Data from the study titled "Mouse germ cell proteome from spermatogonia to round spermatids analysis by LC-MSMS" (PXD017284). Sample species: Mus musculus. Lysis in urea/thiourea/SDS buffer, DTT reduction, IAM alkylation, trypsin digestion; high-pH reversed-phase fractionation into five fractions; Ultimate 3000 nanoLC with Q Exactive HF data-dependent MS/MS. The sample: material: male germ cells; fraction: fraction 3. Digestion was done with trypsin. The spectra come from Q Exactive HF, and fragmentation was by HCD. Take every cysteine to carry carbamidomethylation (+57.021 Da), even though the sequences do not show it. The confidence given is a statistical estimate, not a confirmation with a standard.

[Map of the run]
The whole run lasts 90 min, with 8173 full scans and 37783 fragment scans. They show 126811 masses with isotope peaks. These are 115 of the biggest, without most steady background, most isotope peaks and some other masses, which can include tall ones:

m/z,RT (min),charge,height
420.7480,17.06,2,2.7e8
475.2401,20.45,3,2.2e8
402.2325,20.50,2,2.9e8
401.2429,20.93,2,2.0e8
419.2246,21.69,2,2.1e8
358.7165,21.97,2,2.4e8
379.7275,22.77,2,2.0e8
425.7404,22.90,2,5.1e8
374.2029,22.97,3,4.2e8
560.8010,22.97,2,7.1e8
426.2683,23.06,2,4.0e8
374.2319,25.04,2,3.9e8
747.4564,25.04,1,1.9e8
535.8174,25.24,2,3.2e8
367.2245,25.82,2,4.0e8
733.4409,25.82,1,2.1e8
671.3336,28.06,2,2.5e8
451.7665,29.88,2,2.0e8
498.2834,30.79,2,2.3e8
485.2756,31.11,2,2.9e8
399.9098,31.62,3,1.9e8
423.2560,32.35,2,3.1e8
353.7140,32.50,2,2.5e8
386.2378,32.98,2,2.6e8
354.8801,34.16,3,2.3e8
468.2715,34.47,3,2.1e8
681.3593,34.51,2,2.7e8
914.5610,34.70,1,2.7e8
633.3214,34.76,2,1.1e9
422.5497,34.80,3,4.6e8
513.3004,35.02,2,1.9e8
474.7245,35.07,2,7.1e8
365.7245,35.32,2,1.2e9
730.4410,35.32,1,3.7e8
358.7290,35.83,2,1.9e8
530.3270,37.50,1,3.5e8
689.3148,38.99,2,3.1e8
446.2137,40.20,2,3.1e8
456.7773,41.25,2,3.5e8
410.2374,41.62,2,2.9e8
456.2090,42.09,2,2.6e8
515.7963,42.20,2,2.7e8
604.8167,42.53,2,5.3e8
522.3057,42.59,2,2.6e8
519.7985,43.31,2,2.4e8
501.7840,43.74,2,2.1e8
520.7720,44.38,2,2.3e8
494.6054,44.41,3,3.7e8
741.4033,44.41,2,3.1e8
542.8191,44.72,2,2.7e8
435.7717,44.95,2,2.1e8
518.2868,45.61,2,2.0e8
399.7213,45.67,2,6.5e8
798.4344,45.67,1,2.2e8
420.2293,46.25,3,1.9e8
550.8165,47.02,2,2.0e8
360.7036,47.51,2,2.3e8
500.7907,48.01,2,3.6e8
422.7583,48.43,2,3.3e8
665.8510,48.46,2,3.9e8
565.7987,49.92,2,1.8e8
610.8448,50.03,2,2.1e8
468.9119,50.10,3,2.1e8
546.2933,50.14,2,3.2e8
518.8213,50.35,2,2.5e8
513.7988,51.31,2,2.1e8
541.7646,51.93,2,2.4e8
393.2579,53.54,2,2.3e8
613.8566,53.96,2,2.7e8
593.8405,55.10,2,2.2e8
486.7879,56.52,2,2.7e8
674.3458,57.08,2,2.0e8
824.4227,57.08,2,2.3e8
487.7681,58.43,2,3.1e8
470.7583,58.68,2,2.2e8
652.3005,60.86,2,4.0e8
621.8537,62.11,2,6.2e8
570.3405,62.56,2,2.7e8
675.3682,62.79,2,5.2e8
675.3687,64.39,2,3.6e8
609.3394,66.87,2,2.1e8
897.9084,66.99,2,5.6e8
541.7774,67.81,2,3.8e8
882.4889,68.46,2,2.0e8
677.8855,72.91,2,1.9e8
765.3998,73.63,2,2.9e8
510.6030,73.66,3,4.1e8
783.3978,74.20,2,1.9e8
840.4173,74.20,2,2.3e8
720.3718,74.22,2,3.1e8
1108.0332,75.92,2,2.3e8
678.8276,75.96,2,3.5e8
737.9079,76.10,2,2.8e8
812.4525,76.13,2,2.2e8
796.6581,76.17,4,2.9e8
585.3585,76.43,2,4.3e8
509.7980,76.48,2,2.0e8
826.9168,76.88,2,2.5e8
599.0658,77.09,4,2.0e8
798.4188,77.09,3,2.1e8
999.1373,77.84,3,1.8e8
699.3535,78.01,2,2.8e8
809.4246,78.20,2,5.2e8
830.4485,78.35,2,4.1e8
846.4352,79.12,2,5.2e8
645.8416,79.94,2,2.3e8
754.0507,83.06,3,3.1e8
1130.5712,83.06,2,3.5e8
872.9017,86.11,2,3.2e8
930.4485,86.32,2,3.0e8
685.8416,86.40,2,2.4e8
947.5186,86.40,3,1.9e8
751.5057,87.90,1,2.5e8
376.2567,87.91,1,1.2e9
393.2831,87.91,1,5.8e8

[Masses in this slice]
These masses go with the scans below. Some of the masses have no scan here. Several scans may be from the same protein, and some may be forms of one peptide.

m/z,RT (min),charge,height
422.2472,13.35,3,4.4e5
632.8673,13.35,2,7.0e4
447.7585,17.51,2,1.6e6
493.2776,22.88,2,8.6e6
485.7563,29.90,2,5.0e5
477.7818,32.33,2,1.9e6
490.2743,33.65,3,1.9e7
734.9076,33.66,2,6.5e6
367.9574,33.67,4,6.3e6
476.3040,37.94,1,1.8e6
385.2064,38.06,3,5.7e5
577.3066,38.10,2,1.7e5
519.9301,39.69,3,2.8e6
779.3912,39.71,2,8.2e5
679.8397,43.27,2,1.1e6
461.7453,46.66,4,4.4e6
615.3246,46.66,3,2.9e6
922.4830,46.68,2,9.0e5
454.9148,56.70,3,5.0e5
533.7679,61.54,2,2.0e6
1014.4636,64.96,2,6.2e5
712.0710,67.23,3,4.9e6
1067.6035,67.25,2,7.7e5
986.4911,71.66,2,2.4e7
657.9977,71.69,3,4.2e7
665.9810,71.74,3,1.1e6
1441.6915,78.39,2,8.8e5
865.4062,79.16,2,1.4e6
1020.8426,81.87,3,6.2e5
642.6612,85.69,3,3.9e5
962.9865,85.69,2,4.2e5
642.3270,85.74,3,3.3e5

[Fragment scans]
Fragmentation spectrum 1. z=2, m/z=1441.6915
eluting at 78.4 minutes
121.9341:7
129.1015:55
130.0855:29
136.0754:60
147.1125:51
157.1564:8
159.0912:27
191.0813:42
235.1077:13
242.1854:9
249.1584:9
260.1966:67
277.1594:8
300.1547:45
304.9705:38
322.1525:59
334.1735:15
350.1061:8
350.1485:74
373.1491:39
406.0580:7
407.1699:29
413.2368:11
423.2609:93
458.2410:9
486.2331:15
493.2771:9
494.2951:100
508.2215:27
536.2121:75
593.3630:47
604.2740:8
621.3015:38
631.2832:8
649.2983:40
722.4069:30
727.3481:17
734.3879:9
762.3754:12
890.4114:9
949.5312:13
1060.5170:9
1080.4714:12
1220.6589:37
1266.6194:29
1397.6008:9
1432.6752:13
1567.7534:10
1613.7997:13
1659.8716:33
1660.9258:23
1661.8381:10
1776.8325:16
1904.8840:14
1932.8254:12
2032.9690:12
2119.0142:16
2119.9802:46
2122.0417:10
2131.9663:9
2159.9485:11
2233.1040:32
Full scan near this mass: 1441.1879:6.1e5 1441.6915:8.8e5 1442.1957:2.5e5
Rank 1: YWGEIISQQYN[Deamidated]YDRDNIEVAYLK isolated at M+1
Confidence: 90%
Protein: Insulin-degrading enzyme (Ide, Q9JHR7)
What each peak is:
ion	m/z
y1	147.1125
y2	260.1966
y3	423.2609
y4	494.2951
y5	593.3630
y6	722.4069
y8	949.5312
y10	1220.6589
y13	1613.7997
y14	1776.8325
y15	1904.8840
y16	2032.9690
y17	2119.9802
y17²⁺	1060.5170
y18	2233.1040
y21²⁺	1266.6194
b2	350.1485
b3	407.1699
b4	536.2121
b5	649.2983
b6	762.3754
b15	1932.8254
b17	2159.9485
b17²⁺	1080.4714
y1-H2O	129.1015
y1-NH3	130.0855
y2-H2O	242.1854
b5-H2O	631.2832
a2	322.1525
a5	621.3015
a6	734.3879
a17	2131.9663
precursor-NH3²⁺	1432.6752
int. AY	235.1077
int. GEI	300.1547
int. VAY	334.1735
int. WGE	373.1491
int. GEII	413.2368
int. WGEI	486.2331
Y immonium	136.0754
W immonium	159.0912

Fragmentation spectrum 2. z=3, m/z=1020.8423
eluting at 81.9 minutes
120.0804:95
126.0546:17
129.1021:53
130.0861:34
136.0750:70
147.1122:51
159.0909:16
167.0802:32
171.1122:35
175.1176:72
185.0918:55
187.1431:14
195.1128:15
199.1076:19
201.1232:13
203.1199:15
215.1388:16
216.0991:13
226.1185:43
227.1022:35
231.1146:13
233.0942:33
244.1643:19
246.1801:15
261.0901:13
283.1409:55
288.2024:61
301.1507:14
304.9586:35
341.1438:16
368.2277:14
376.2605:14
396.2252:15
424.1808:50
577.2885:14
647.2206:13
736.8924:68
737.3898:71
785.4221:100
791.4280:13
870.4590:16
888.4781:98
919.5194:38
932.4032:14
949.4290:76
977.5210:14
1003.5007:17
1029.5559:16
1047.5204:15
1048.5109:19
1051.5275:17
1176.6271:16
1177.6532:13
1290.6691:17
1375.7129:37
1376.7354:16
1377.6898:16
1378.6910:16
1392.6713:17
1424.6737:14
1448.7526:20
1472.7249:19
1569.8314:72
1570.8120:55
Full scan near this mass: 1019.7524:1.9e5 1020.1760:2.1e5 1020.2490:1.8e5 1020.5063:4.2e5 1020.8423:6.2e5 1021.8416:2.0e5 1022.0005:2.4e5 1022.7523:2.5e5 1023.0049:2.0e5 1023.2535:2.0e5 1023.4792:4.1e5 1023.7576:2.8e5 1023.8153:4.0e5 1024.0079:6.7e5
Rank 1: YFENPQGIPENTVPPPEMVGMITTVAVK isolated at M+2
Confidence: 90%
Protein: Transformation/transcription domain-associated protein (Trrap, A0A1D5RLL4)
What each peak is:
ion	m/z
y1	147.1122
y2	246.1801
y9	919.5194
y13	1375.7129
y14²⁺	736.8924
y15	1569.8314
y15²⁺	785.4221
b8	949.4290
y1-H2O	129.1021
y1-NH3	130.0861
b8-NH3	932.4032
a2	283.1409
int. ENP	341.1438
int. PQGI	396.2252
F immonium	120.0804
Y immonium	136.0750
y14²⁺ 13C	737.3898

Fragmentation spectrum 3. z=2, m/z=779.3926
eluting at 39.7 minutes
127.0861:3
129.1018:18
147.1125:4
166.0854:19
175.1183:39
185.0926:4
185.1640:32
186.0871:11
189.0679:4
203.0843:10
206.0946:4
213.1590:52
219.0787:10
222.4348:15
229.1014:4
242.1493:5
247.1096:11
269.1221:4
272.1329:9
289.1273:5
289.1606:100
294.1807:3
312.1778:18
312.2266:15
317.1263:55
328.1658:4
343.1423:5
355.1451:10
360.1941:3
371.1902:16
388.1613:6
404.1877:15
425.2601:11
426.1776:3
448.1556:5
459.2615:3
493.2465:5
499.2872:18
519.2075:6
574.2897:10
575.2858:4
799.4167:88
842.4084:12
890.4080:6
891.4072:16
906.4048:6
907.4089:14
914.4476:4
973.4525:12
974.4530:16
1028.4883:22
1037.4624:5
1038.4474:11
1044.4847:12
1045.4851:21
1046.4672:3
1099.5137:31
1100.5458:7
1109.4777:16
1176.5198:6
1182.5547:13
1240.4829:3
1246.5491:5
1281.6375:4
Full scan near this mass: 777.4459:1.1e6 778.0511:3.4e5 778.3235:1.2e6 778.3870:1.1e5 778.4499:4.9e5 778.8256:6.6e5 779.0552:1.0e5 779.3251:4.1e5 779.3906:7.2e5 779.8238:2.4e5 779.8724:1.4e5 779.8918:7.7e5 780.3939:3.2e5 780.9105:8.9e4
Rank 1: VLVM[Oxidation]ANDPNYLHR
Confidence: 99%
Protein: Serine/threonine-protein phosphatase 2A 65 kDa regulatory subunit A beta isoform (Ppp2r1b, Q7TNP2)
What each peak is:
ion	m/z
y1	175.1183
y2	312.1778
y3	425.2601
y6	799.4167
y7	914.4476
y8	1028.4883
y9	1099.5137
y10	1246.5491
b2	213.1590
b3	312.2266
b4	459.2615
y10-CH4SO	1182.5547
a2	185.1640
int. LVM[Oxidation]	360.1941

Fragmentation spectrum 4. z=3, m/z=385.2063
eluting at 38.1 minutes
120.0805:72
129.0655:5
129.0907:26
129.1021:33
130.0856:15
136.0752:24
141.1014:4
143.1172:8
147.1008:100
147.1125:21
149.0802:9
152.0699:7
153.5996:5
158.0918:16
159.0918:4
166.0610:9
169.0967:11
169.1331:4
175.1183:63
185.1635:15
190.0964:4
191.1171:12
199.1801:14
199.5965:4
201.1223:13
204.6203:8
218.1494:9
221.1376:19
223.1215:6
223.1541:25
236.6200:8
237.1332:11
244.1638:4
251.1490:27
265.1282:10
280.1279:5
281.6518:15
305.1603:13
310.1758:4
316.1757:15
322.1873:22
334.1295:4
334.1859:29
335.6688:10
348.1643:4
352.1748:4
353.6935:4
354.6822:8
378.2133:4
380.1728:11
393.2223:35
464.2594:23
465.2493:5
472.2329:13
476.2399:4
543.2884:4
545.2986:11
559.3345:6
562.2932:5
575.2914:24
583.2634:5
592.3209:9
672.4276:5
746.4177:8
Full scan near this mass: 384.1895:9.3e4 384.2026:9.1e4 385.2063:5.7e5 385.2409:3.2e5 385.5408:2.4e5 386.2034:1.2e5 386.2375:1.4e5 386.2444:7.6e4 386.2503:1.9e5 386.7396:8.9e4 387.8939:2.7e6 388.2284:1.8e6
Rank 1: PVHLDQAAFR
Confidence: 99%
Protein: 5'-3' exoribonuclease 2 (Xrn2, Q9DBR1)
What each peak is:
ion	m/z
y1	175.1183
y2	322.1873
y3	393.2223
y4	464.2594
y5	592.3209
b3	334.1859
b5	562.2932
b5²⁺	281.6518
y1-NH3	158.0918
y2-NH3	305.1603
y5-NH3	575.2914
b3-H2O	316.1757
a2	169.1331
F immonium	120.0805

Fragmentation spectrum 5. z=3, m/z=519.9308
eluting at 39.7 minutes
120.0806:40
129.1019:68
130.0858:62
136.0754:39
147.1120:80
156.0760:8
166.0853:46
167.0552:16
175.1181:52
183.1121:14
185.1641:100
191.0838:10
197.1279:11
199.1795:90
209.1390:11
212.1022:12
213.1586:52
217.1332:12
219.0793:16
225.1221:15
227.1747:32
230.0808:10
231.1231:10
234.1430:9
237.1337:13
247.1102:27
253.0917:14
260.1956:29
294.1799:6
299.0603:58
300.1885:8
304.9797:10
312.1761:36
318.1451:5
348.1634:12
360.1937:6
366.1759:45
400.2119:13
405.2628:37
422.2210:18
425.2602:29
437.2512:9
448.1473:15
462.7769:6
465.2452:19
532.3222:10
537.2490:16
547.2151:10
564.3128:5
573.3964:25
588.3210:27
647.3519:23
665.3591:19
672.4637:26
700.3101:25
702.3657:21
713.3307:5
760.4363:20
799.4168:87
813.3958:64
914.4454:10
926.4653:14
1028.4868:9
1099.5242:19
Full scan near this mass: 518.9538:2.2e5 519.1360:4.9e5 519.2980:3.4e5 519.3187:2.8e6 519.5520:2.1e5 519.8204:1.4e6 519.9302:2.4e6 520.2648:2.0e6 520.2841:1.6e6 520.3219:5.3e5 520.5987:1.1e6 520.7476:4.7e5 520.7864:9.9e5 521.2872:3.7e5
The same neutral mass as scan 3, in a different charge state and at about the same time. Recurring here: that scan's b2, y1, y2, y3, y6, y7, y8 and y9.
Rank 1: VLVM[Oxidation]ANDPNYLHR
Confidence: 99%
Protein: Serine/threonine-protein phosphatase 2A 65 kDa regulatory subunit A beta isoform (Ppp2r1b, Q7TNP2)
What each peak is:
ion	m/z
y1	175.1181
y2	312.1761
y3	425.2602
y4	588.3210
y5	702.3657
y6	799.4168
y6²⁺	400.2119
y7	914.4454
y8	1028.4868
y9	1099.5242
b2	213.1586
a2	185.1641
int. VM[Oxidation]A	318.1451
int. LVM[Oxidation]	360.1937
int. M[Oxidation]AND	448.1473
Y immonium	136.0754
Likely co-fragmented peptide: LDHVVTIIK (2+, m/z 519.32): y1 147.1120, y2 260.1956, b3 366.1759, b4 465.2452, b5 564.3128, y5 573.3964, b6 665.3591, y6 672.4637

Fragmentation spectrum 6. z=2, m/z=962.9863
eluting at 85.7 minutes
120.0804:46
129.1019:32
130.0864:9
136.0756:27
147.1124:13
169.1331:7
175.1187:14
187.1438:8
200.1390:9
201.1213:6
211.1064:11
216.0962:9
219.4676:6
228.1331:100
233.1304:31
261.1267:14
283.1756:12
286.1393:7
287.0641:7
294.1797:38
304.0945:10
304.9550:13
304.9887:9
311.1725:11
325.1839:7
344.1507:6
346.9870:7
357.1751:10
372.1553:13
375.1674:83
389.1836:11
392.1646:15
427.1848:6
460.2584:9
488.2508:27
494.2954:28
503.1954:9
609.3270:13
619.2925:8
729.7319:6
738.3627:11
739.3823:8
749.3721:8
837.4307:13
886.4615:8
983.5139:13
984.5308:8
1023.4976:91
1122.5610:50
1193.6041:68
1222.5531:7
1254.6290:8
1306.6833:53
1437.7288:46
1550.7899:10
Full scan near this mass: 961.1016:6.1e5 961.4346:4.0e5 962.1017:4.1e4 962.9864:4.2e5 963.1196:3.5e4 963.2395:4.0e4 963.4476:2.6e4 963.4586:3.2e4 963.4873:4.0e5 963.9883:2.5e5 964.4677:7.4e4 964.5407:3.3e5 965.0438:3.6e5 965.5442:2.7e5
Rank 1: VQM[Oxidation]IMLAVGEVEDSIFK
Confidence: 99%
Protein: 5'-3' exoribonuclease 2 (Xrn2, Q9DBR1)
What each peak is:
ion	m/z
y1	147.1124
y2	294.1797
y4	494.2954
y5	609.3270
y6	738.3627
y7	837.4307
y9	1023.4976
y10	1122.5610
y11	1193.6041
y12	1306.6833
y13	1437.7288
b2	228.1331
b3	375.1674
b4	488.2508
b5	619.2925
y1-H2O	129.1019
y1-NH3	130.0864
b2-NH3	211.1064
b3-CH4SO	311.1725
a2	200.1390
a4	460.2584
int. SI	201.1213
int. M[Oxidation]I-CO	233.1304
int. M[Oxidation]I	261.1267
int. VGE	286.1393
int. AVGE	357.1751
int. QM[Oxidation]I	389.1836
int. M[Oxidation]IM	392.1646
F immonium	120.0804

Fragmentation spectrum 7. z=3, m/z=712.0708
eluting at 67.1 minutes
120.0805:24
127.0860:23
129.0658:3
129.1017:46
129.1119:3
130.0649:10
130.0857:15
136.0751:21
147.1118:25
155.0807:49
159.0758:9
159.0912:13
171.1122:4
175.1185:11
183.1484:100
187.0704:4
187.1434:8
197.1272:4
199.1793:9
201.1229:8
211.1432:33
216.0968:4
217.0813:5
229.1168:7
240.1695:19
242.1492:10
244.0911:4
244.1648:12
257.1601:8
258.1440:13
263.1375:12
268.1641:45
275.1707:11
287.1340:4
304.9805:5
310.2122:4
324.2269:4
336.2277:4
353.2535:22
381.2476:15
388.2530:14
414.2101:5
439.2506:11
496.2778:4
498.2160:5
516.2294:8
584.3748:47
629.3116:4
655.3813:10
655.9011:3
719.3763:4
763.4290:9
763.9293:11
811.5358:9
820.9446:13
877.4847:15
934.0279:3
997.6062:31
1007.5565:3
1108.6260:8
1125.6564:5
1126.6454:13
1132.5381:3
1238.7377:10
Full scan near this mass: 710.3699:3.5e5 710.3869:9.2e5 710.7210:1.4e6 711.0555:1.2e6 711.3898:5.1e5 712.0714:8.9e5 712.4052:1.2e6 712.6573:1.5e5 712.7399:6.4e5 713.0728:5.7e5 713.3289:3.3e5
Rank 1: IGPILDTN[Deamidated]ALQGEVKPVLQK
Confidence: 95%
Protein: Serine/threonine-protein phosphatase 2A 65 kDa regulatory subunit A beta isoform (Ppp2r1b, Q7TNP2)
What each peak is:
ion	m/z
y1	147.1118
y2	275.1707
y3	388.2530
y4²⁺	244.1648
y5	584.3748
y7	811.5358
y9	997.6062
y10	1125.6564
y11	1238.7377
y14²⁺	763.4290
y15²⁺	820.9446
y16²⁺	877.4847
y17²⁺	934.0279
b2	171.1122
b3	268.1641
b4	381.2476
y1-H2O	129.1017
y1-NH3	130.0857
y2-H2O	257.1601
y2-NH3	258.1440
y10-NH3	1108.6260
a3	240.1695
a4	353.2535
int. PVL	310.2122
int. PIL	324.2269
int. PILD	439.2506
y14²⁺ 13C	763.9293

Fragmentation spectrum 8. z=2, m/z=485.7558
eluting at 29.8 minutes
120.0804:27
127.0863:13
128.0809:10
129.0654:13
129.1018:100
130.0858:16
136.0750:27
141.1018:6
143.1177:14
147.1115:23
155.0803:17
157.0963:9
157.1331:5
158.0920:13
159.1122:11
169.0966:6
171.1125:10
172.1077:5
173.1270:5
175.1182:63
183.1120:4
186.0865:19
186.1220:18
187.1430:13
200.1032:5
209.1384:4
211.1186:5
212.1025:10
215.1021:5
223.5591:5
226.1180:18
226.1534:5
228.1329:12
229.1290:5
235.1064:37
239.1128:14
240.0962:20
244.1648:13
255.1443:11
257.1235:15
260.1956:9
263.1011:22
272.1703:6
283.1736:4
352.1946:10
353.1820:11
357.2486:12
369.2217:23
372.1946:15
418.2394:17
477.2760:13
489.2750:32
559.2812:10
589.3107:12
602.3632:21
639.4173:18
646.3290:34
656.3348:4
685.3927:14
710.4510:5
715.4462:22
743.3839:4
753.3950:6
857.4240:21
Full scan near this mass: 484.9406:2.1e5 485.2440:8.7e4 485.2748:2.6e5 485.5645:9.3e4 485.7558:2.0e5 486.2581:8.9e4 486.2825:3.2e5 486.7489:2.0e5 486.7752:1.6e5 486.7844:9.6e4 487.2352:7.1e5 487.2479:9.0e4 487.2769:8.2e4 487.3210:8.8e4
Rank 1: LGGPGGYPPR
Confidence: 99%
Protein: 5'-3' exoribonuclease 2 (Xrn2, Q9DBR1)
What each peak is:
ion	m/z
y1	175.1182
y2	272.1703
y3	369.2217
y5	589.3107
y6	646.3290
y7	743.3839
y7²⁺	372.1946
y9	857.4240
b2	171.1125
b3	228.1329
y1-NH3	158.0920
y2-NH3	255.1443
y3-NH3	352.1946
a2	143.1177
int. GGP	212.1025
Y immonium	136.0750

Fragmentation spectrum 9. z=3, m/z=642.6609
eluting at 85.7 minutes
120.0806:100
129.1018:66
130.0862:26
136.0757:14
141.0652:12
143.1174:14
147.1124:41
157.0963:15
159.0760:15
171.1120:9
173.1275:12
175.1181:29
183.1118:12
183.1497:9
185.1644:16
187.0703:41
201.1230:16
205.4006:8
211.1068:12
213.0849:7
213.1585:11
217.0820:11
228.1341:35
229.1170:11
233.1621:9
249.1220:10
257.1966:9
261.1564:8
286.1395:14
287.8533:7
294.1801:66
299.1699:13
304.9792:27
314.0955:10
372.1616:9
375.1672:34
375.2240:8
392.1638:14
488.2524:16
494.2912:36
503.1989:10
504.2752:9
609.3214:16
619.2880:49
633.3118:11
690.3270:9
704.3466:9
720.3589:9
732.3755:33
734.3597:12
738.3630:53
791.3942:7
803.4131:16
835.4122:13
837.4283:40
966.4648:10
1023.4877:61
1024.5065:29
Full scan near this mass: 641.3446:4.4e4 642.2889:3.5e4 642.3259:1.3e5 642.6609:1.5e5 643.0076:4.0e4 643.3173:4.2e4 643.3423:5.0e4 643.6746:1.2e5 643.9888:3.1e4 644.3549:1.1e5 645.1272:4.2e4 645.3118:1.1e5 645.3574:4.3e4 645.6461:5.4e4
Rank 1: VQM[Oxidation]IMLAVGEVEDSIFK isolated at M+1
Confidence: 99%
Protein: 5'-3' exoribonuclease 2 (Xrn2, Q9DBR1)
What each peak is:
ion	m/z
y1	147.1124
y2	294.1801
y4	494.2912
y5	609.3214
y6	738.3630
y7	837.4283
y8	966.4648
y9	1023.4877
b2	228.1341
b3	375.1672
b4	488.2524
b5	619.2880
b6	732.3755
b7	803.4131
y1-H2O	129.1018
y1-NH3	130.0862
y6-H2O	720.3589
b2-NH3	211.1068
int. AV-CO	143.1174
int. VG	157.0963
int. GE-CO	159.0760
int. AV	171.1120
int. SI-CO	173.1275
int. SI-H2O	183.1118
int. GE	187.0703
int. SI	201.1230
int. EV	229.1170
int. IF-CO	233.1621
int. IF	261.1564
int. VGE	286.1395
int. M[Oxidation]IM	392.1638
F immonium	120.0806

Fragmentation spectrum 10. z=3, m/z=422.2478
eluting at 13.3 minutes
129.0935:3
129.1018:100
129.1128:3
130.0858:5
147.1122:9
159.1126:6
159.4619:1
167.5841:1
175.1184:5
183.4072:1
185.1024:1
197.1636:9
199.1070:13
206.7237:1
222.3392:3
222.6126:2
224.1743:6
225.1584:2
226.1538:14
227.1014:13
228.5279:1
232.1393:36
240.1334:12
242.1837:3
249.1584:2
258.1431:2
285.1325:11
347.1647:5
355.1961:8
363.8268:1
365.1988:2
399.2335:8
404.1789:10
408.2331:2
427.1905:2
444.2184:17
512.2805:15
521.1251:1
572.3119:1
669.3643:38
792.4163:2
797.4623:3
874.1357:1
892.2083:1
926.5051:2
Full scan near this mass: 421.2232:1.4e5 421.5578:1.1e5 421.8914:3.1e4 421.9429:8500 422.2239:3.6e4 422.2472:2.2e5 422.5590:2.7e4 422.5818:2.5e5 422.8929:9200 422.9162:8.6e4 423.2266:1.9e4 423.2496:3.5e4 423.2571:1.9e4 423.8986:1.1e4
Rank 1: KLPEKPKPN[Deamidated]GR
Confidence: 99%
Protein: Protein LYRIC (Mtdh, Q80WJ7)
What each peak is:
ion	m/z
y1	175.1184
y2	232.1393
y3	347.1647
y4	444.2184
y4²⁺	222.6126
y5	572.3119
y6	669.3643
y7	797.4623
y7²⁺	399.2335
y8	926.5051
y9²⁺	512.2805
b2	242.1837
y4-NH3	427.1905
b2-H2O	224.1743
b2-NH3	225.1584
int. PEK	355.1961
R immonium	129.1128

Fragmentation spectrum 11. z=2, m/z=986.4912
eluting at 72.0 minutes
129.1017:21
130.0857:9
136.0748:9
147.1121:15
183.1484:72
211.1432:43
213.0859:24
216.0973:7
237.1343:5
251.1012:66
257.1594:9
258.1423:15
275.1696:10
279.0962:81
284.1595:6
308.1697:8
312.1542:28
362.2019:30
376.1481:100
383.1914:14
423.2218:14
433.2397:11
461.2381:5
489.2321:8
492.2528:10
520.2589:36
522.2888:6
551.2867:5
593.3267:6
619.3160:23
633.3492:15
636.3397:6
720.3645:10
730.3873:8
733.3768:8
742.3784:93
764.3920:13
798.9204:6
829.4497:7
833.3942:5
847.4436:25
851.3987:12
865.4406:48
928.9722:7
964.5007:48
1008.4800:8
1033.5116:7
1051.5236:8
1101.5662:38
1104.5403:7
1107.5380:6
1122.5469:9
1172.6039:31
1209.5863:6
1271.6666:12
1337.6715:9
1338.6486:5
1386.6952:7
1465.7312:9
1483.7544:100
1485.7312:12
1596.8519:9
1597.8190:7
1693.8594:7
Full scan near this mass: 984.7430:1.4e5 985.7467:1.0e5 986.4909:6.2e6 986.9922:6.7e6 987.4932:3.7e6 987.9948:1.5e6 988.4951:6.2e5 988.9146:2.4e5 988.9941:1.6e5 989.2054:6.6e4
Rank 1: DYPLPDVAHVTMLSASQK
Confidence: 99%
Protein: Cytochrome c oxidase subunit 4 isoform 1, mitochondrial (Cox4i1, P19783)
What each peak is:
ion	m/z
y1	147.1121
y2	275.1696
y3	362.2019
y4	433.2397
y6	633.3492
y7	764.3920
y8	865.4406
y9	964.5007
y10	1101.5662
y10²⁺	551.2867
y11	1172.6039
y12	1271.6666
y12²⁺	636.3397
y13	1386.6952
y14	1483.7544
y14²⁺	742.3784
y15²⁺	798.9204
y16²⁺	847.4436
y17²⁺	928.9722
b2	279.0962
b3	376.1481
b4	489.2321
b9	1008.4800
b10	1107.5380
y1-H2O	129.1017
y1-NH3	130.0857
y2-H2O	257.1594
y2-NH3	258.1423
y14-H2O	1465.7312
y14-H2O²⁺	733.3768
a2	251.1012
a4	461.2381
int. PL-CO	183.1484
int. PL	211.1432
int. PD	213.0859
int. SQ	216.0973
int. HV	237.1343
int. VAH	308.1697
int. PDV	312.1542
int. PDVA	383.1914
int. PLPD	423.2218
int. PLPDV	522.2888
int. PLPDVA	593.3267
int. PDVAHV	619.3160
Y immonium	136.0748

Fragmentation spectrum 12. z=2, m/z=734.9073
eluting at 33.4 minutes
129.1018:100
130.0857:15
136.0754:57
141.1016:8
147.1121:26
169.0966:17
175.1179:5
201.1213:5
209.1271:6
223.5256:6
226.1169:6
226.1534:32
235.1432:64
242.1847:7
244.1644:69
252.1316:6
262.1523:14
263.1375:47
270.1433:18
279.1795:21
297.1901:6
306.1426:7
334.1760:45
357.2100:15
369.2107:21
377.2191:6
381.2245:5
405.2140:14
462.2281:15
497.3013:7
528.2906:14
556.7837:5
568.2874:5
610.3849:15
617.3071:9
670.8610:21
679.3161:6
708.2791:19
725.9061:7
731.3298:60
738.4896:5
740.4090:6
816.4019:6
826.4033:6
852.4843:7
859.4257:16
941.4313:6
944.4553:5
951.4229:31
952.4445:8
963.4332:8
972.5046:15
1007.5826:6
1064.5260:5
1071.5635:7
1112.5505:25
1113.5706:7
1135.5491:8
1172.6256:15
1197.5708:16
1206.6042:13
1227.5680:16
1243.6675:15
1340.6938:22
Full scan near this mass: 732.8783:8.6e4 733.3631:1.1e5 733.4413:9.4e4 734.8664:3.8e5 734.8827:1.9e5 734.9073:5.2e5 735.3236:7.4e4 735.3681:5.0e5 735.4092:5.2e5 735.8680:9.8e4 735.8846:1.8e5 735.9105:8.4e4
Rank 1: KPATVLKPGDWEK
Confidence: 99%
Protein: 5'-3' exoribonuclease 2 (Xrn2, Q9DBR1)
What each peak is:
ion	m/z
y1	147.1121
y3	462.2281
y6	731.3298
y7	859.4257
y8	972.5046
y9	1071.5635
y10	1172.6256
y11	1243.6675
y12	1340.6938
y12²⁺	670.8610
b2	226.1534
b3	297.1901
b5	497.3013
b6	610.3849
b7	738.4896
b10	1007.5826
y1-H2O	129.1018
y1-NH3	130.0857
b2-NH3	209.1271
b3-H2O	279.1795
precursor-H2O²⁺	725.9061
int. PAT-H2O	252.1316
int. PAT	270.1433
int. PATV	369.2107
Likely co-fragmented peptide: VYAALGNHDFHPK (2+, m/z 734.87): y2 244.1644, b2 263.1375, b3 334.1760, y3 381.2245, y4 528.2906, y9 1064.5260, y10 1135.5491

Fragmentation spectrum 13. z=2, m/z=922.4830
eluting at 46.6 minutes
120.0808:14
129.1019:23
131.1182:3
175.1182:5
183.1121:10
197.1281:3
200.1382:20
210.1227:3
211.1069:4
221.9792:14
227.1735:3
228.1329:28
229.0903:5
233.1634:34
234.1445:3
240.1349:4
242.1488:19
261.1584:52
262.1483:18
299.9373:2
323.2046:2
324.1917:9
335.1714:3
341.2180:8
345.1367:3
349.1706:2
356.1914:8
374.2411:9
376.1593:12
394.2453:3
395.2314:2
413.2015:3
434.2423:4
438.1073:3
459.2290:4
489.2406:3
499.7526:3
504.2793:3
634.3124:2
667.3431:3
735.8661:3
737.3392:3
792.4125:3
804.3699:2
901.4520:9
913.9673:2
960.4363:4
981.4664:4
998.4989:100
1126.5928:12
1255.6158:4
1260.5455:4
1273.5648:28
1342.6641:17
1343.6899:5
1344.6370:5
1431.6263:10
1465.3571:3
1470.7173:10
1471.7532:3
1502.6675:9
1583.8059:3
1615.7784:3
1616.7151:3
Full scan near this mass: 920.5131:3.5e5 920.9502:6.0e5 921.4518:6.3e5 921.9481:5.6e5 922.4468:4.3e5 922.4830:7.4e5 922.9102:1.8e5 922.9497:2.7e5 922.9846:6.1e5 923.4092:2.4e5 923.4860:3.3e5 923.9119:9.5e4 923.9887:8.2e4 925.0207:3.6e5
Rank 1: FIIQSEKPPHYLESR
Confidence: 99%
Protein: Insulin-degrading enzyme (Ide, Q9JHR7)
What each peak is:
ion	m/z
y1	175.1182
y2	262.1483
y4	504.2793
y5	667.3431
y7	901.4520
y8	998.4989
y8²⁺	499.7526
y9	1126.5928
y11	1342.6641
y12	1470.7173
y12²⁺	735.8661
y13	1583.8059
y13²⁺	792.4125
b2	261.1584
b3	374.2411
y8-NH3	981.4664
a2	233.1634
precursor-NH3²⁺	913.9673
int. II	227.1735
int. IQ	242.1488
int. KPP	323.2046
int. QSE	345.1367
F immonium	120.0808
Likely co-fragmented peptide: QVLASAPTDNNLCHFR (2+, m/z 921.94): b2 228.1329, b3 341.2180, y7 960.4363, y10 1273.5648, y12 1431.6263, y13 1502.6675

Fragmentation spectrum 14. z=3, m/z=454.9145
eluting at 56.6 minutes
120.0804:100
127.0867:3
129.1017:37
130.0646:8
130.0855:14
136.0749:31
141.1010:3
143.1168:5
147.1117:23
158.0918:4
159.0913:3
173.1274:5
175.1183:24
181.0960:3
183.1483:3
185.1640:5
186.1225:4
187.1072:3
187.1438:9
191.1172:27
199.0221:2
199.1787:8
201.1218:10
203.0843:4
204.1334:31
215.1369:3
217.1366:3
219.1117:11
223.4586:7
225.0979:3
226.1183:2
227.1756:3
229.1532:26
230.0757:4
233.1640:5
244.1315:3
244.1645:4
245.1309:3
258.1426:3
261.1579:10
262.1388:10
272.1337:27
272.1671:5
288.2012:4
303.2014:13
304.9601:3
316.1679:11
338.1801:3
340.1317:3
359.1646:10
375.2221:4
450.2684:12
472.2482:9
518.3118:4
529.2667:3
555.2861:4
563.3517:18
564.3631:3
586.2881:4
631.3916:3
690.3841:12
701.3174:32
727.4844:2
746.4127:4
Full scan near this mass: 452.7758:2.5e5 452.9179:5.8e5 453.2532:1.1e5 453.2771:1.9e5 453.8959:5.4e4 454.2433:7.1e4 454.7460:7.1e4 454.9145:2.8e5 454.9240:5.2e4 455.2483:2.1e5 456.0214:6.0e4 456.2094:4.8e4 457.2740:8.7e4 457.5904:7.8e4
Rank 1: RN[Deamidated]SLGGDVLFVGK
Confidence: 90%
Protein: 5'-3' exoribonuclease 2 (Xrn2, Q9DBR1)
What each peak is:
ion	m/z
y1	147.1117
y2	204.1334
y3	303.2014
y4	450.2684
y5	563.3517
b2	272.1337
b3	359.1646
b4	472.2482
b5	529.2667
b6	586.2881
b7	701.3174
y1-H2O	129.1017
y1-NH3	130.0855
y2-H2O	186.1225
y2-NH3	187.1072
int. SL-CO	173.1274
int. SL	201.1218
int. GGD	230.0757
int. LF-CO	233.1640
int. SLG	258.1426
int. LF	261.1579
F immonium	120.0804

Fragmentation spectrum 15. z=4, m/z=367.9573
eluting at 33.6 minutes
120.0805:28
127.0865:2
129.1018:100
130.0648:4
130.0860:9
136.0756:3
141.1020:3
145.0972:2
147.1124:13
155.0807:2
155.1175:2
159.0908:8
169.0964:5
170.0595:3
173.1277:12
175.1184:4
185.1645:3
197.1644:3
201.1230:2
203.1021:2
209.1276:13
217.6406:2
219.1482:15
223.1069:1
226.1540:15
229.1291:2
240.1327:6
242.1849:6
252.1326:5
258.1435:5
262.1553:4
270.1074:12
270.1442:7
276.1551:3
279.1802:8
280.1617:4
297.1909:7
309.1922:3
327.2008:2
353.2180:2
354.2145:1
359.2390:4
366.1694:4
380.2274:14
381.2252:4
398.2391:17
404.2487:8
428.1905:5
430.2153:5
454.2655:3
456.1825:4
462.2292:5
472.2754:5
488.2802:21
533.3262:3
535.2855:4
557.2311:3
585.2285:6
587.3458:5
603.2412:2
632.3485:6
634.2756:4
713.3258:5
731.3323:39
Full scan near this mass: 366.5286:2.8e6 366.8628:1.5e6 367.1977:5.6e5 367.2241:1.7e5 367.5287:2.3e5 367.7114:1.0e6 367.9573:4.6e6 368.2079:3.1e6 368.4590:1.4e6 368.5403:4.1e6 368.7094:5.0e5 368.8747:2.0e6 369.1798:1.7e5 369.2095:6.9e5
Same neutral mass as scan 12, in a different charge state and at about the same time. The peaks in common include scan 12's b2, b3, y1, y3 and y6.
Rank 1: KPATVLKPGDWEK
Confidence: 99%
Protein: 5'-3' exoribonuclease 2 (Xrn2, Q9DBR1)
What each peak is:
ion	m/z
y1	147.1124
y2	276.1551
y3	462.2292
y5	634.2756
y6	731.3323
y6²⁺	366.1694
y7²⁺	430.2153
b2	226.1540
b3	297.1909
b4	398.2391
b8³⁺	279.1802
y1-H2O	129.1018
y1-NH3	130.0860
y2-H2O	258.1435
y3-NH3²⁺	223.1069
y6-H2O	713.3258
b2-NH3	209.1276
b3-NH3	280.1617
b4-H2O	380.2274
int. PAT-H2O	252.1326
int. PGD	270.1074
int. PAT	270.1442
int. PGDW	456.1825
int. PGDWE	585.2285
W immonium	159.0908

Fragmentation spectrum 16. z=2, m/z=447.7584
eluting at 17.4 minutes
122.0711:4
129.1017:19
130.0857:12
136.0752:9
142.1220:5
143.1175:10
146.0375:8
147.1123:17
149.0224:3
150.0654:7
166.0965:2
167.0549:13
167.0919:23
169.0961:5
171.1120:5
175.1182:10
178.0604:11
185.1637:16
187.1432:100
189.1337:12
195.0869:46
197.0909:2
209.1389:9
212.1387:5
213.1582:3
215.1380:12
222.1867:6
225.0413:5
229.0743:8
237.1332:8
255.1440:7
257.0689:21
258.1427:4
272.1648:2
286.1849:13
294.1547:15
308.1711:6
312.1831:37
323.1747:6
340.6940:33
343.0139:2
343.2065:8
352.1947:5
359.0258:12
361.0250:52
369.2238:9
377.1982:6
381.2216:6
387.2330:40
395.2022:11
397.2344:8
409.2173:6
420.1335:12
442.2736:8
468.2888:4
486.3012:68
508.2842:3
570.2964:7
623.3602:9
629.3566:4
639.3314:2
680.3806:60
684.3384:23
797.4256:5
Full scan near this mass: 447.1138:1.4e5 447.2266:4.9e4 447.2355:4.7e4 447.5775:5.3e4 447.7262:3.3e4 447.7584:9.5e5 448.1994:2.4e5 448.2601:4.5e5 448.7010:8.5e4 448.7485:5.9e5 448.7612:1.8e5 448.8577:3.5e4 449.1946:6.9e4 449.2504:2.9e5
Rank 1: TLGHVTPR[Methyl]
Confidence: 85%
Other contenders: anything else (confidence 15%)
Protein: 5'-3' exoribonuclease 2 (Xrn2, Q9DBR1)
What each peak is:
ion	m/z
y1	189.1337
y2	286.1849
y3	387.2330
y4	486.3012
y5	623.3602
y5²⁺	312.1831
y6	680.3806
y6²⁺	340.6940
y7²⁺	397.2344
b2	215.1380
b4	409.2173
b5	508.2842
y3-H2O	369.2238
y4-H2O	468.2888
a2	187.1432
a4	381.2216
int. LG-CO	143.1175
int. GH-CO	167.0919
int. LG	171.1120
int. GH	195.0869
int. HV-CO	209.1389
int. HV	237.1332
int. GHV	294.1547
int. LGH	308.1711
int. GHVT	395.2022

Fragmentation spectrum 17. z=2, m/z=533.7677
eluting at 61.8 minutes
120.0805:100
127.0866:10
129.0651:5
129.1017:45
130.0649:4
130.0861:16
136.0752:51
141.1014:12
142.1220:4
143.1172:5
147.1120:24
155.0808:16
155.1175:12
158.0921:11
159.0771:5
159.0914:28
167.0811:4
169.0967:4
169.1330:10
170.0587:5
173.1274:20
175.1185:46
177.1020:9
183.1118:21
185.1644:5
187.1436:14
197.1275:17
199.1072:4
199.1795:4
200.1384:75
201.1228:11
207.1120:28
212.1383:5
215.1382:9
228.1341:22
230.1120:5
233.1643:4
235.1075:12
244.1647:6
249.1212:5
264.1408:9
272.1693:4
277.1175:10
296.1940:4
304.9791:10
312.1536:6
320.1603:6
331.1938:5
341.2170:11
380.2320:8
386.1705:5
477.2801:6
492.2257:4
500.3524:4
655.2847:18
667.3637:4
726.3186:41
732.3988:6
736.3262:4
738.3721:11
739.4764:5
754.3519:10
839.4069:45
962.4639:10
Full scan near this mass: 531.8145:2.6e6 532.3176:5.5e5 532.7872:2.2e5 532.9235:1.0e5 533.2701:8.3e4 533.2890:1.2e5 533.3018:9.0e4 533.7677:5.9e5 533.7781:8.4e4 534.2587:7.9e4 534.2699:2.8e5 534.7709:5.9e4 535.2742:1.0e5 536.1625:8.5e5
Rank 1: NLLAYMGER
Confidence: 99%
Protein: UDP-glucuronosyltransferase 1A7 (Ugt1a7, Q6ZQM8)
What each peak is:
ion	m/z
y1	175.1185
y4	492.2257
y5	655.2847
y6	726.3186
y7	839.4069
b2	228.1341
b3	341.2170
y1-NH3	158.0921
a2	200.1384
Y immonium	136.0752

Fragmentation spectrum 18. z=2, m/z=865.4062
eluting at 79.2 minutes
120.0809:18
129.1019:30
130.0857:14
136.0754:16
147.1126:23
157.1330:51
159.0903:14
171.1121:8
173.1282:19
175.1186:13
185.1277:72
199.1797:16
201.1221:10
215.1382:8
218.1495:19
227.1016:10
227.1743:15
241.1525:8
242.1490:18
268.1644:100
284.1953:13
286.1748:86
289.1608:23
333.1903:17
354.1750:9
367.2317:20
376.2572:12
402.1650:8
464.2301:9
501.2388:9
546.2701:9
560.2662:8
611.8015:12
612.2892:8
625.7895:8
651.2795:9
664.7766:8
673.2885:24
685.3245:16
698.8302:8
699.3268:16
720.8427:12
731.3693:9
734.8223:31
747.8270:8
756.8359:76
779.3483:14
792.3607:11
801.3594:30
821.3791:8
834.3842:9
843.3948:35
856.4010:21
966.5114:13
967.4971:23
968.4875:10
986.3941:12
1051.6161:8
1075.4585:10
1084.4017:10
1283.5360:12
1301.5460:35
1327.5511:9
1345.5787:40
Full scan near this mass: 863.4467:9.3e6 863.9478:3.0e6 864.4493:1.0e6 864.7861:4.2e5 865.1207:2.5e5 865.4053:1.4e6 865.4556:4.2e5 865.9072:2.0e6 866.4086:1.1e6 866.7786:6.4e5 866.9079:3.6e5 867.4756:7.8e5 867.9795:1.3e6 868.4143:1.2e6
Rank 1: ALTVPELTQQMFDAK + a calcium ion in place of two protons (+37.947 Da) (site open)
Confidence: 40%
Other contenders: anything else (confidence 60%)
Protein: Tubulin beta-4B chain (Tubb4b, P68372) (or a close relative), if the peptide is right
What each peak is:
ion	m/z
y1	147.1126
y2	218.1495
y11	1345.5787
y11²⁺	673.2885
b2	185.1277
b3	286.1748
y1-H2O	129.1019
y1-NH3	130.0857
y2-NH3	201.1221
y11-H2O	1327.5511
y11-NH3²⁺	664.7766
y14-NH3²⁺	821.3791
b3-H2O	268.1644
b4-H2O	367.2317
a2	157.1330
precursor-H2O²⁺	856.4010
int. LT	215.1382
F immonium	120.0809

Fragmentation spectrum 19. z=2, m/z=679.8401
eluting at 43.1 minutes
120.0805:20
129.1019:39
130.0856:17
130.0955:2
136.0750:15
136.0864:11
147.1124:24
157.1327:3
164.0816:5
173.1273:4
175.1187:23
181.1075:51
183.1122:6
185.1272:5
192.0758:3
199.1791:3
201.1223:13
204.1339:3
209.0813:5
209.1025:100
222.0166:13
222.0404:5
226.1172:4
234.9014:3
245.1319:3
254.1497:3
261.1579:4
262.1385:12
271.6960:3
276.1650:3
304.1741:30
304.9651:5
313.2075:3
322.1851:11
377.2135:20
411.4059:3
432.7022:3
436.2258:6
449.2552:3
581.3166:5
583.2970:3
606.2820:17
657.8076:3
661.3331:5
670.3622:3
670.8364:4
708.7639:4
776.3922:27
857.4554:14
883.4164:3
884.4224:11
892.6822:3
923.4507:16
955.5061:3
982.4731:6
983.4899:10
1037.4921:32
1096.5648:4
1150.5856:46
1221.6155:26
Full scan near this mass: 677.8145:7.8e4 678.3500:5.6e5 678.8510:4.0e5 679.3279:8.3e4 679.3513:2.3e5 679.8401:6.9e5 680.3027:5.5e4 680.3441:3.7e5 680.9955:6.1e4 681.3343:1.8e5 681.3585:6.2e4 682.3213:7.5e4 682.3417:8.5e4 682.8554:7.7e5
Rank 1: HALNFGIGGDTTR
Confidence: 99%
Protein: Platelet-activating factor acetylhydrolase IB subunit alpha2 (Pafah1b2, Q61206)
What each peak is:
ion	m/z
y1	175.1187
y2	276.1650
y3	377.2135
y6	606.2820
y8	776.3922
y9	923.4507
y10	1037.4921
y11	1150.5856
y12	1221.6155
b2	209.1025
b3	322.1851
b4	436.2258
b5	583.2970
b10	982.4731
b3-H2O	304.1741
a2	181.1075
precursor-H2O²⁺	670.8364
int. AL-CO	157.1327
int. AL	185.1272
F immonium	120.0805

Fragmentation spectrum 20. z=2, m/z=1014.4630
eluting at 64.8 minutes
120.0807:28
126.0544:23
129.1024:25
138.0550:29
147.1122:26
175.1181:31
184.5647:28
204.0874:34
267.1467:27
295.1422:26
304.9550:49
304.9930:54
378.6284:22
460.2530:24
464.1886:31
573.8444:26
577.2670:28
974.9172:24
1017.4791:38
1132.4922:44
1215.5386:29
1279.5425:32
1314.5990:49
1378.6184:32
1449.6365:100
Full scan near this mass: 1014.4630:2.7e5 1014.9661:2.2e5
Rank 1: FFGNLAVM[Oxidation]DSPQQICER
Confidence: 99%
Protein: 26S proteasome non-ATPase regulatory subunit 5 (Psmd5, Q8BJY1)
What each peak is:
ion	m/z
y1	175.1181
y3	464.1886
y4	577.2670
y8	1017.4791
y9	1132.4922
y10	1279.5425
y11	1378.6184
y12	1449.6365
b2	295.1422
y10-CH4SO	1215.5386
y11-CH4SO	1314.5990
a2	267.1467
F immonium	120.0807

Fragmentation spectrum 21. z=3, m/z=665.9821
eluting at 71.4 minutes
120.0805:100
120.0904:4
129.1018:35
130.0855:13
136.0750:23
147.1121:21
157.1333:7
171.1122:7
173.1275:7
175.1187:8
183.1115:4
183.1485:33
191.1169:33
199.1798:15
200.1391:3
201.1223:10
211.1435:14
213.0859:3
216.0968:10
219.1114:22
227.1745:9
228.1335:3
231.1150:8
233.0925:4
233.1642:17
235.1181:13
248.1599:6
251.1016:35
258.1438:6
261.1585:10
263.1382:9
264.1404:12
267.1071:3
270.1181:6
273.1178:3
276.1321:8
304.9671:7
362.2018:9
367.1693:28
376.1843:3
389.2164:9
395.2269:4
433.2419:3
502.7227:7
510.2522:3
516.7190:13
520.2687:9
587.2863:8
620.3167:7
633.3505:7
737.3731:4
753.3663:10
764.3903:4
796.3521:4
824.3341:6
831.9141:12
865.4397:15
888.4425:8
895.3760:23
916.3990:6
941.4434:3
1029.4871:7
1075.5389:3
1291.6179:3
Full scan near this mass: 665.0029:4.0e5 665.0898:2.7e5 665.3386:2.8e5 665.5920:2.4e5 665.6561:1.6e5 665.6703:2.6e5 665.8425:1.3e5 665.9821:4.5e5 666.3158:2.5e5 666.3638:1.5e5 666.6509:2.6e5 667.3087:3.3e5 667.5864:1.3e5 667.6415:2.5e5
Against scan 11, this peptide measures about 23.96 Da heavier. Shared peaks include that scan's y1, y3, y4, y6, y7 and y8.
Rank 1: DYPLPDVAHVTMLSASQK + an aluminium ion in place of three protons (+23.958 Da) (site open)
Confidence: 90%
Protein: Cytochrome c oxidase subunit 4 isoform 1, mitochondrial (Cox4i1, P19783)
What each peak is:
ion	m/z
y1	147.1121
y3	362.2018
y4	433.2419
y5	520.2687
y6	633.3505
y7	764.3903
y8	865.4397
b7	824.3341
b8	895.3760
b9²⁺	516.7190
y1-H2O	129.1018
y1-NH3	130.0855
y2-NH3	258.1438
a2	251.1016
Y immonium	136.0750

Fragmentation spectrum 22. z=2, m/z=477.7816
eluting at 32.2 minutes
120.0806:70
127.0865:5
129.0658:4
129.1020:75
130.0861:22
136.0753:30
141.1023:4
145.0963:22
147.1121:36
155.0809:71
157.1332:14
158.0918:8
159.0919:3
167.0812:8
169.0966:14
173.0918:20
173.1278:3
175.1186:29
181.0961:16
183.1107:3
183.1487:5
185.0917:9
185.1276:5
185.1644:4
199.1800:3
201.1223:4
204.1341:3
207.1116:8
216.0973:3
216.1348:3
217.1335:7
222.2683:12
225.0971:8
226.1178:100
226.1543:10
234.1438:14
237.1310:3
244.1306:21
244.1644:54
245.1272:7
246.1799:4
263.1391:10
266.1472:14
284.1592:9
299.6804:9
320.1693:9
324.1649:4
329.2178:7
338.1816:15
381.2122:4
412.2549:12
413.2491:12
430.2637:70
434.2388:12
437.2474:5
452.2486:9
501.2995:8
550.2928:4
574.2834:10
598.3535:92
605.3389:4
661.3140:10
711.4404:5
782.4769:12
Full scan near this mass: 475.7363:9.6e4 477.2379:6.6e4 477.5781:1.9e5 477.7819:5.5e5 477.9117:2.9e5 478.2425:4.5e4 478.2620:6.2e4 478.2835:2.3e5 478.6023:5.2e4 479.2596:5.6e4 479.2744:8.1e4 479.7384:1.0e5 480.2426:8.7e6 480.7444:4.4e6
Rank 1: ATALPAPSVK
Confidence: 99%
Protein: Chromobox protein homolog 2 (Cbx2, P30658)
What each peak is:
ion	m/z
y1	147.1121
y2	246.1799
y4	430.2637
y5	501.2995
y6	598.3535
y6²⁺	299.6804
y7	711.4404
y8	782.4769
b2	173.0918
b3	244.1306
y1-H2O	129.1020
y1-NH3	130.0861
y4-H2O	412.2549
b2-H2O	155.0809
b3-H2O	226.1178
a2	145.0963
a3	216.1348
int. PA-CO	141.1023
int. AL-CO	157.1332
int. PS-H2O	167.0812
int. PA	169.0966
int. PS	185.0917
int. AL	185.1276
int. PAP	266.1472
int. PSV	284.1592
int. PAPSV	452.2486
Likely co-fragmented peptide: ISHVVSFSSQDPK (3+, m/z 477.58): b2 201.1223, y2 244.1644, b3 338.1816, b4 437.2474, y5 574.2834, y6 661.3140

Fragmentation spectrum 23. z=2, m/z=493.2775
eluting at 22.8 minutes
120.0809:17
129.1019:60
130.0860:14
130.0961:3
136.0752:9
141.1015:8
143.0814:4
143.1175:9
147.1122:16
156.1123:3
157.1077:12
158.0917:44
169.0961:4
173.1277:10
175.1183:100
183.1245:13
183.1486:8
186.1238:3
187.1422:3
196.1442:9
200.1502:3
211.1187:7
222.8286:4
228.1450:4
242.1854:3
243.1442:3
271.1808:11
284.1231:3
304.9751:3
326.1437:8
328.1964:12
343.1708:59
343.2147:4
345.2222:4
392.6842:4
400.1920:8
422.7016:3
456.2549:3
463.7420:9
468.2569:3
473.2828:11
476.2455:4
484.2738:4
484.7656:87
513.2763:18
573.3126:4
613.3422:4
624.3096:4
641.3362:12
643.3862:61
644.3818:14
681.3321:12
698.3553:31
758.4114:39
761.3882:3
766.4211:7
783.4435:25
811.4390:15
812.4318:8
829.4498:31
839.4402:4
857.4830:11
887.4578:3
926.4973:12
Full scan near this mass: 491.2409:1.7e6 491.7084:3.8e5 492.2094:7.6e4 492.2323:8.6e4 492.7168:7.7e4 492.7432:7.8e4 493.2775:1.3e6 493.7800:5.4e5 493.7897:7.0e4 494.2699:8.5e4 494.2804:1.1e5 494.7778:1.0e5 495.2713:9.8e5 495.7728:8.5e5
Rank 1: RAN[Deamidated]GIQGLR
Confidence: 99%
Protein: Insulin-degrading enzyme (Ide, Q9JHR7)
What each peak is:
ion	m/z
y1	175.1183
y3	345.2222
y4	473.2828
y6	643.3862
y7	758.4114
y8	829.4498
b2	228.1450
b3	343.1708
b4	400.1920
b5	513.2763
b6	641.3362
b7	698.3553
b8	811.4390
y1-H2O	157.1077
y1-NH3	158.0917
y3-NH3	328.1964
y4-NH3	456.2549
b2-NH3	211.1187
b3-NH3	326.1437
b6-NH3	624.3096
b7-NH3	681.3321
a2	200.1502
a6	613.3422
a8	783.4435
precursor-H2O²⁺	484.2738
precursor-NH3²⁺	484.7656

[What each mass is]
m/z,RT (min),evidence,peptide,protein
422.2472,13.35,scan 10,KLPEKPKPN[Deamidated]GR,Mtdh
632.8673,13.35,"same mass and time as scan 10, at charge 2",KLPEKPKPN[Deamidated]GR,Mtdh
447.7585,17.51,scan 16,TLGHVTPR[Methyl],Xrn2
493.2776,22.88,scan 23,RAN[Deamidated]GIQGLR,Ide
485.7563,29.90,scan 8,LGGPGGYPPR,Xrn2
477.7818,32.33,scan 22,ATALPAPSVK,Cbx2
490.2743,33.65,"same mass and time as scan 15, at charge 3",KPATVLKPGDWEK,Xrn2
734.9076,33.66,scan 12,KPATVLKPGDWEK,Xrn2
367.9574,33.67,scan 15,KPATVLKPGDWEK,Xrn2
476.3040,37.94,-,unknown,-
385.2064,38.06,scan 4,PVHLDQAAFR,Xrn2
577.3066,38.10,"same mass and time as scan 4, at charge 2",PVHLDQAAFR,Xrn2
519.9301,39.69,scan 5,VLVM[Oxidation]ANDPNYLHR,Ppp2r1b
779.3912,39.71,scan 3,VLVM[Oxidation]ANDPNYLHR,Ppp2r1b
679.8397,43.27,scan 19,HALNFGIGGDTTR,Pafah1b2
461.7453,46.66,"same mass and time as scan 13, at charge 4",FIIQSEKPPHYLESR,Ide
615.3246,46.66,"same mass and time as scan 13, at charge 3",FIIQSEKPPHYLESR,Ide
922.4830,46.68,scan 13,FIIQSEKPPHYLESR,Ide
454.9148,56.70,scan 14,RN[Deamidated]SLGGDVLFVGK,Xrn2
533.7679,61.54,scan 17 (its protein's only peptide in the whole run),NLLAYMGER,Ugt1a7 (rests on one peptide)
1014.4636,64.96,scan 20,FFGNLAVM[Oxidation]DSPQQICER,Psmd5
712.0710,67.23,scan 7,IGPILDTN[Deamidated]ALQGEVKPVLQK,Ppp2r1b
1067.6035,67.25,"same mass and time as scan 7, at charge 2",IGPILDTN[Deamidated]ALQGEVKPVLQK,Ppp2r1b
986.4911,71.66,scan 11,DYPLPDVAHVTMLSASQK,Cox4i1
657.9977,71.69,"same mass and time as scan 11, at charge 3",DYPLPDVAHVTMLSASQK,Cox4i1
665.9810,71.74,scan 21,DYPLPDVAHVTMLSASQK with an aluminium ion in place of three protons (+23.958 Da); the site is not settled,Cox4i1
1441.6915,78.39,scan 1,YWGEIISQQYN[Deamidated]YDRDNIEVAYLK isolated at M+1,Ide
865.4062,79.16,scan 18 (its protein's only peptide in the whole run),ALTVPELTQQMFDAK + a calcium ion in place of two protons (+37.947 Da) (site open) (only a guess),"Tubb4b (or a close relative), if the peptide is right (rests on one peptide)"
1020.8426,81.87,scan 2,YFENPQGIPENTVPPPEMVGMITTVAVK isolated at M+2,Trrap
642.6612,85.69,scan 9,VQM[Oxidation]IMLAVGEVEDSIFK isolated at M+1,Xrn2
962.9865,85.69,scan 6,VQM[Oxidation]IMLAVGEVEDSIFK,Xrn2
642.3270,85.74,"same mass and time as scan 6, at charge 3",VQM[Oxidation]IMLAVGEVEDSIFK,Xrn2

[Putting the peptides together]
- Scans 1, 13 and 23: 3 peptides of Insulin-degrading enzyme (Ide, Q9JHR7). These scans cover residues 839-862 and 907-929 of its 1019 residues.
- Scans 3, 5 and 7: 2 peptides of Serine/threonine-protein phosphatase 2A 65 kDa regulatory subunit A beta isoform (Ppp2r1b, Q7TNP2). These scans cover residues 498-510 and 559-578 of its 601 residues.
- Scans 4, 6, 8, 9, 12, 14, 15 and 16: 6 peptides of 5'-3' exoribonuclease 2 (Xrn2, Q9DBR1). These scans cover residues 389-405, 676-688, 776-788, 807-824 and 912-921 of its 951 residues.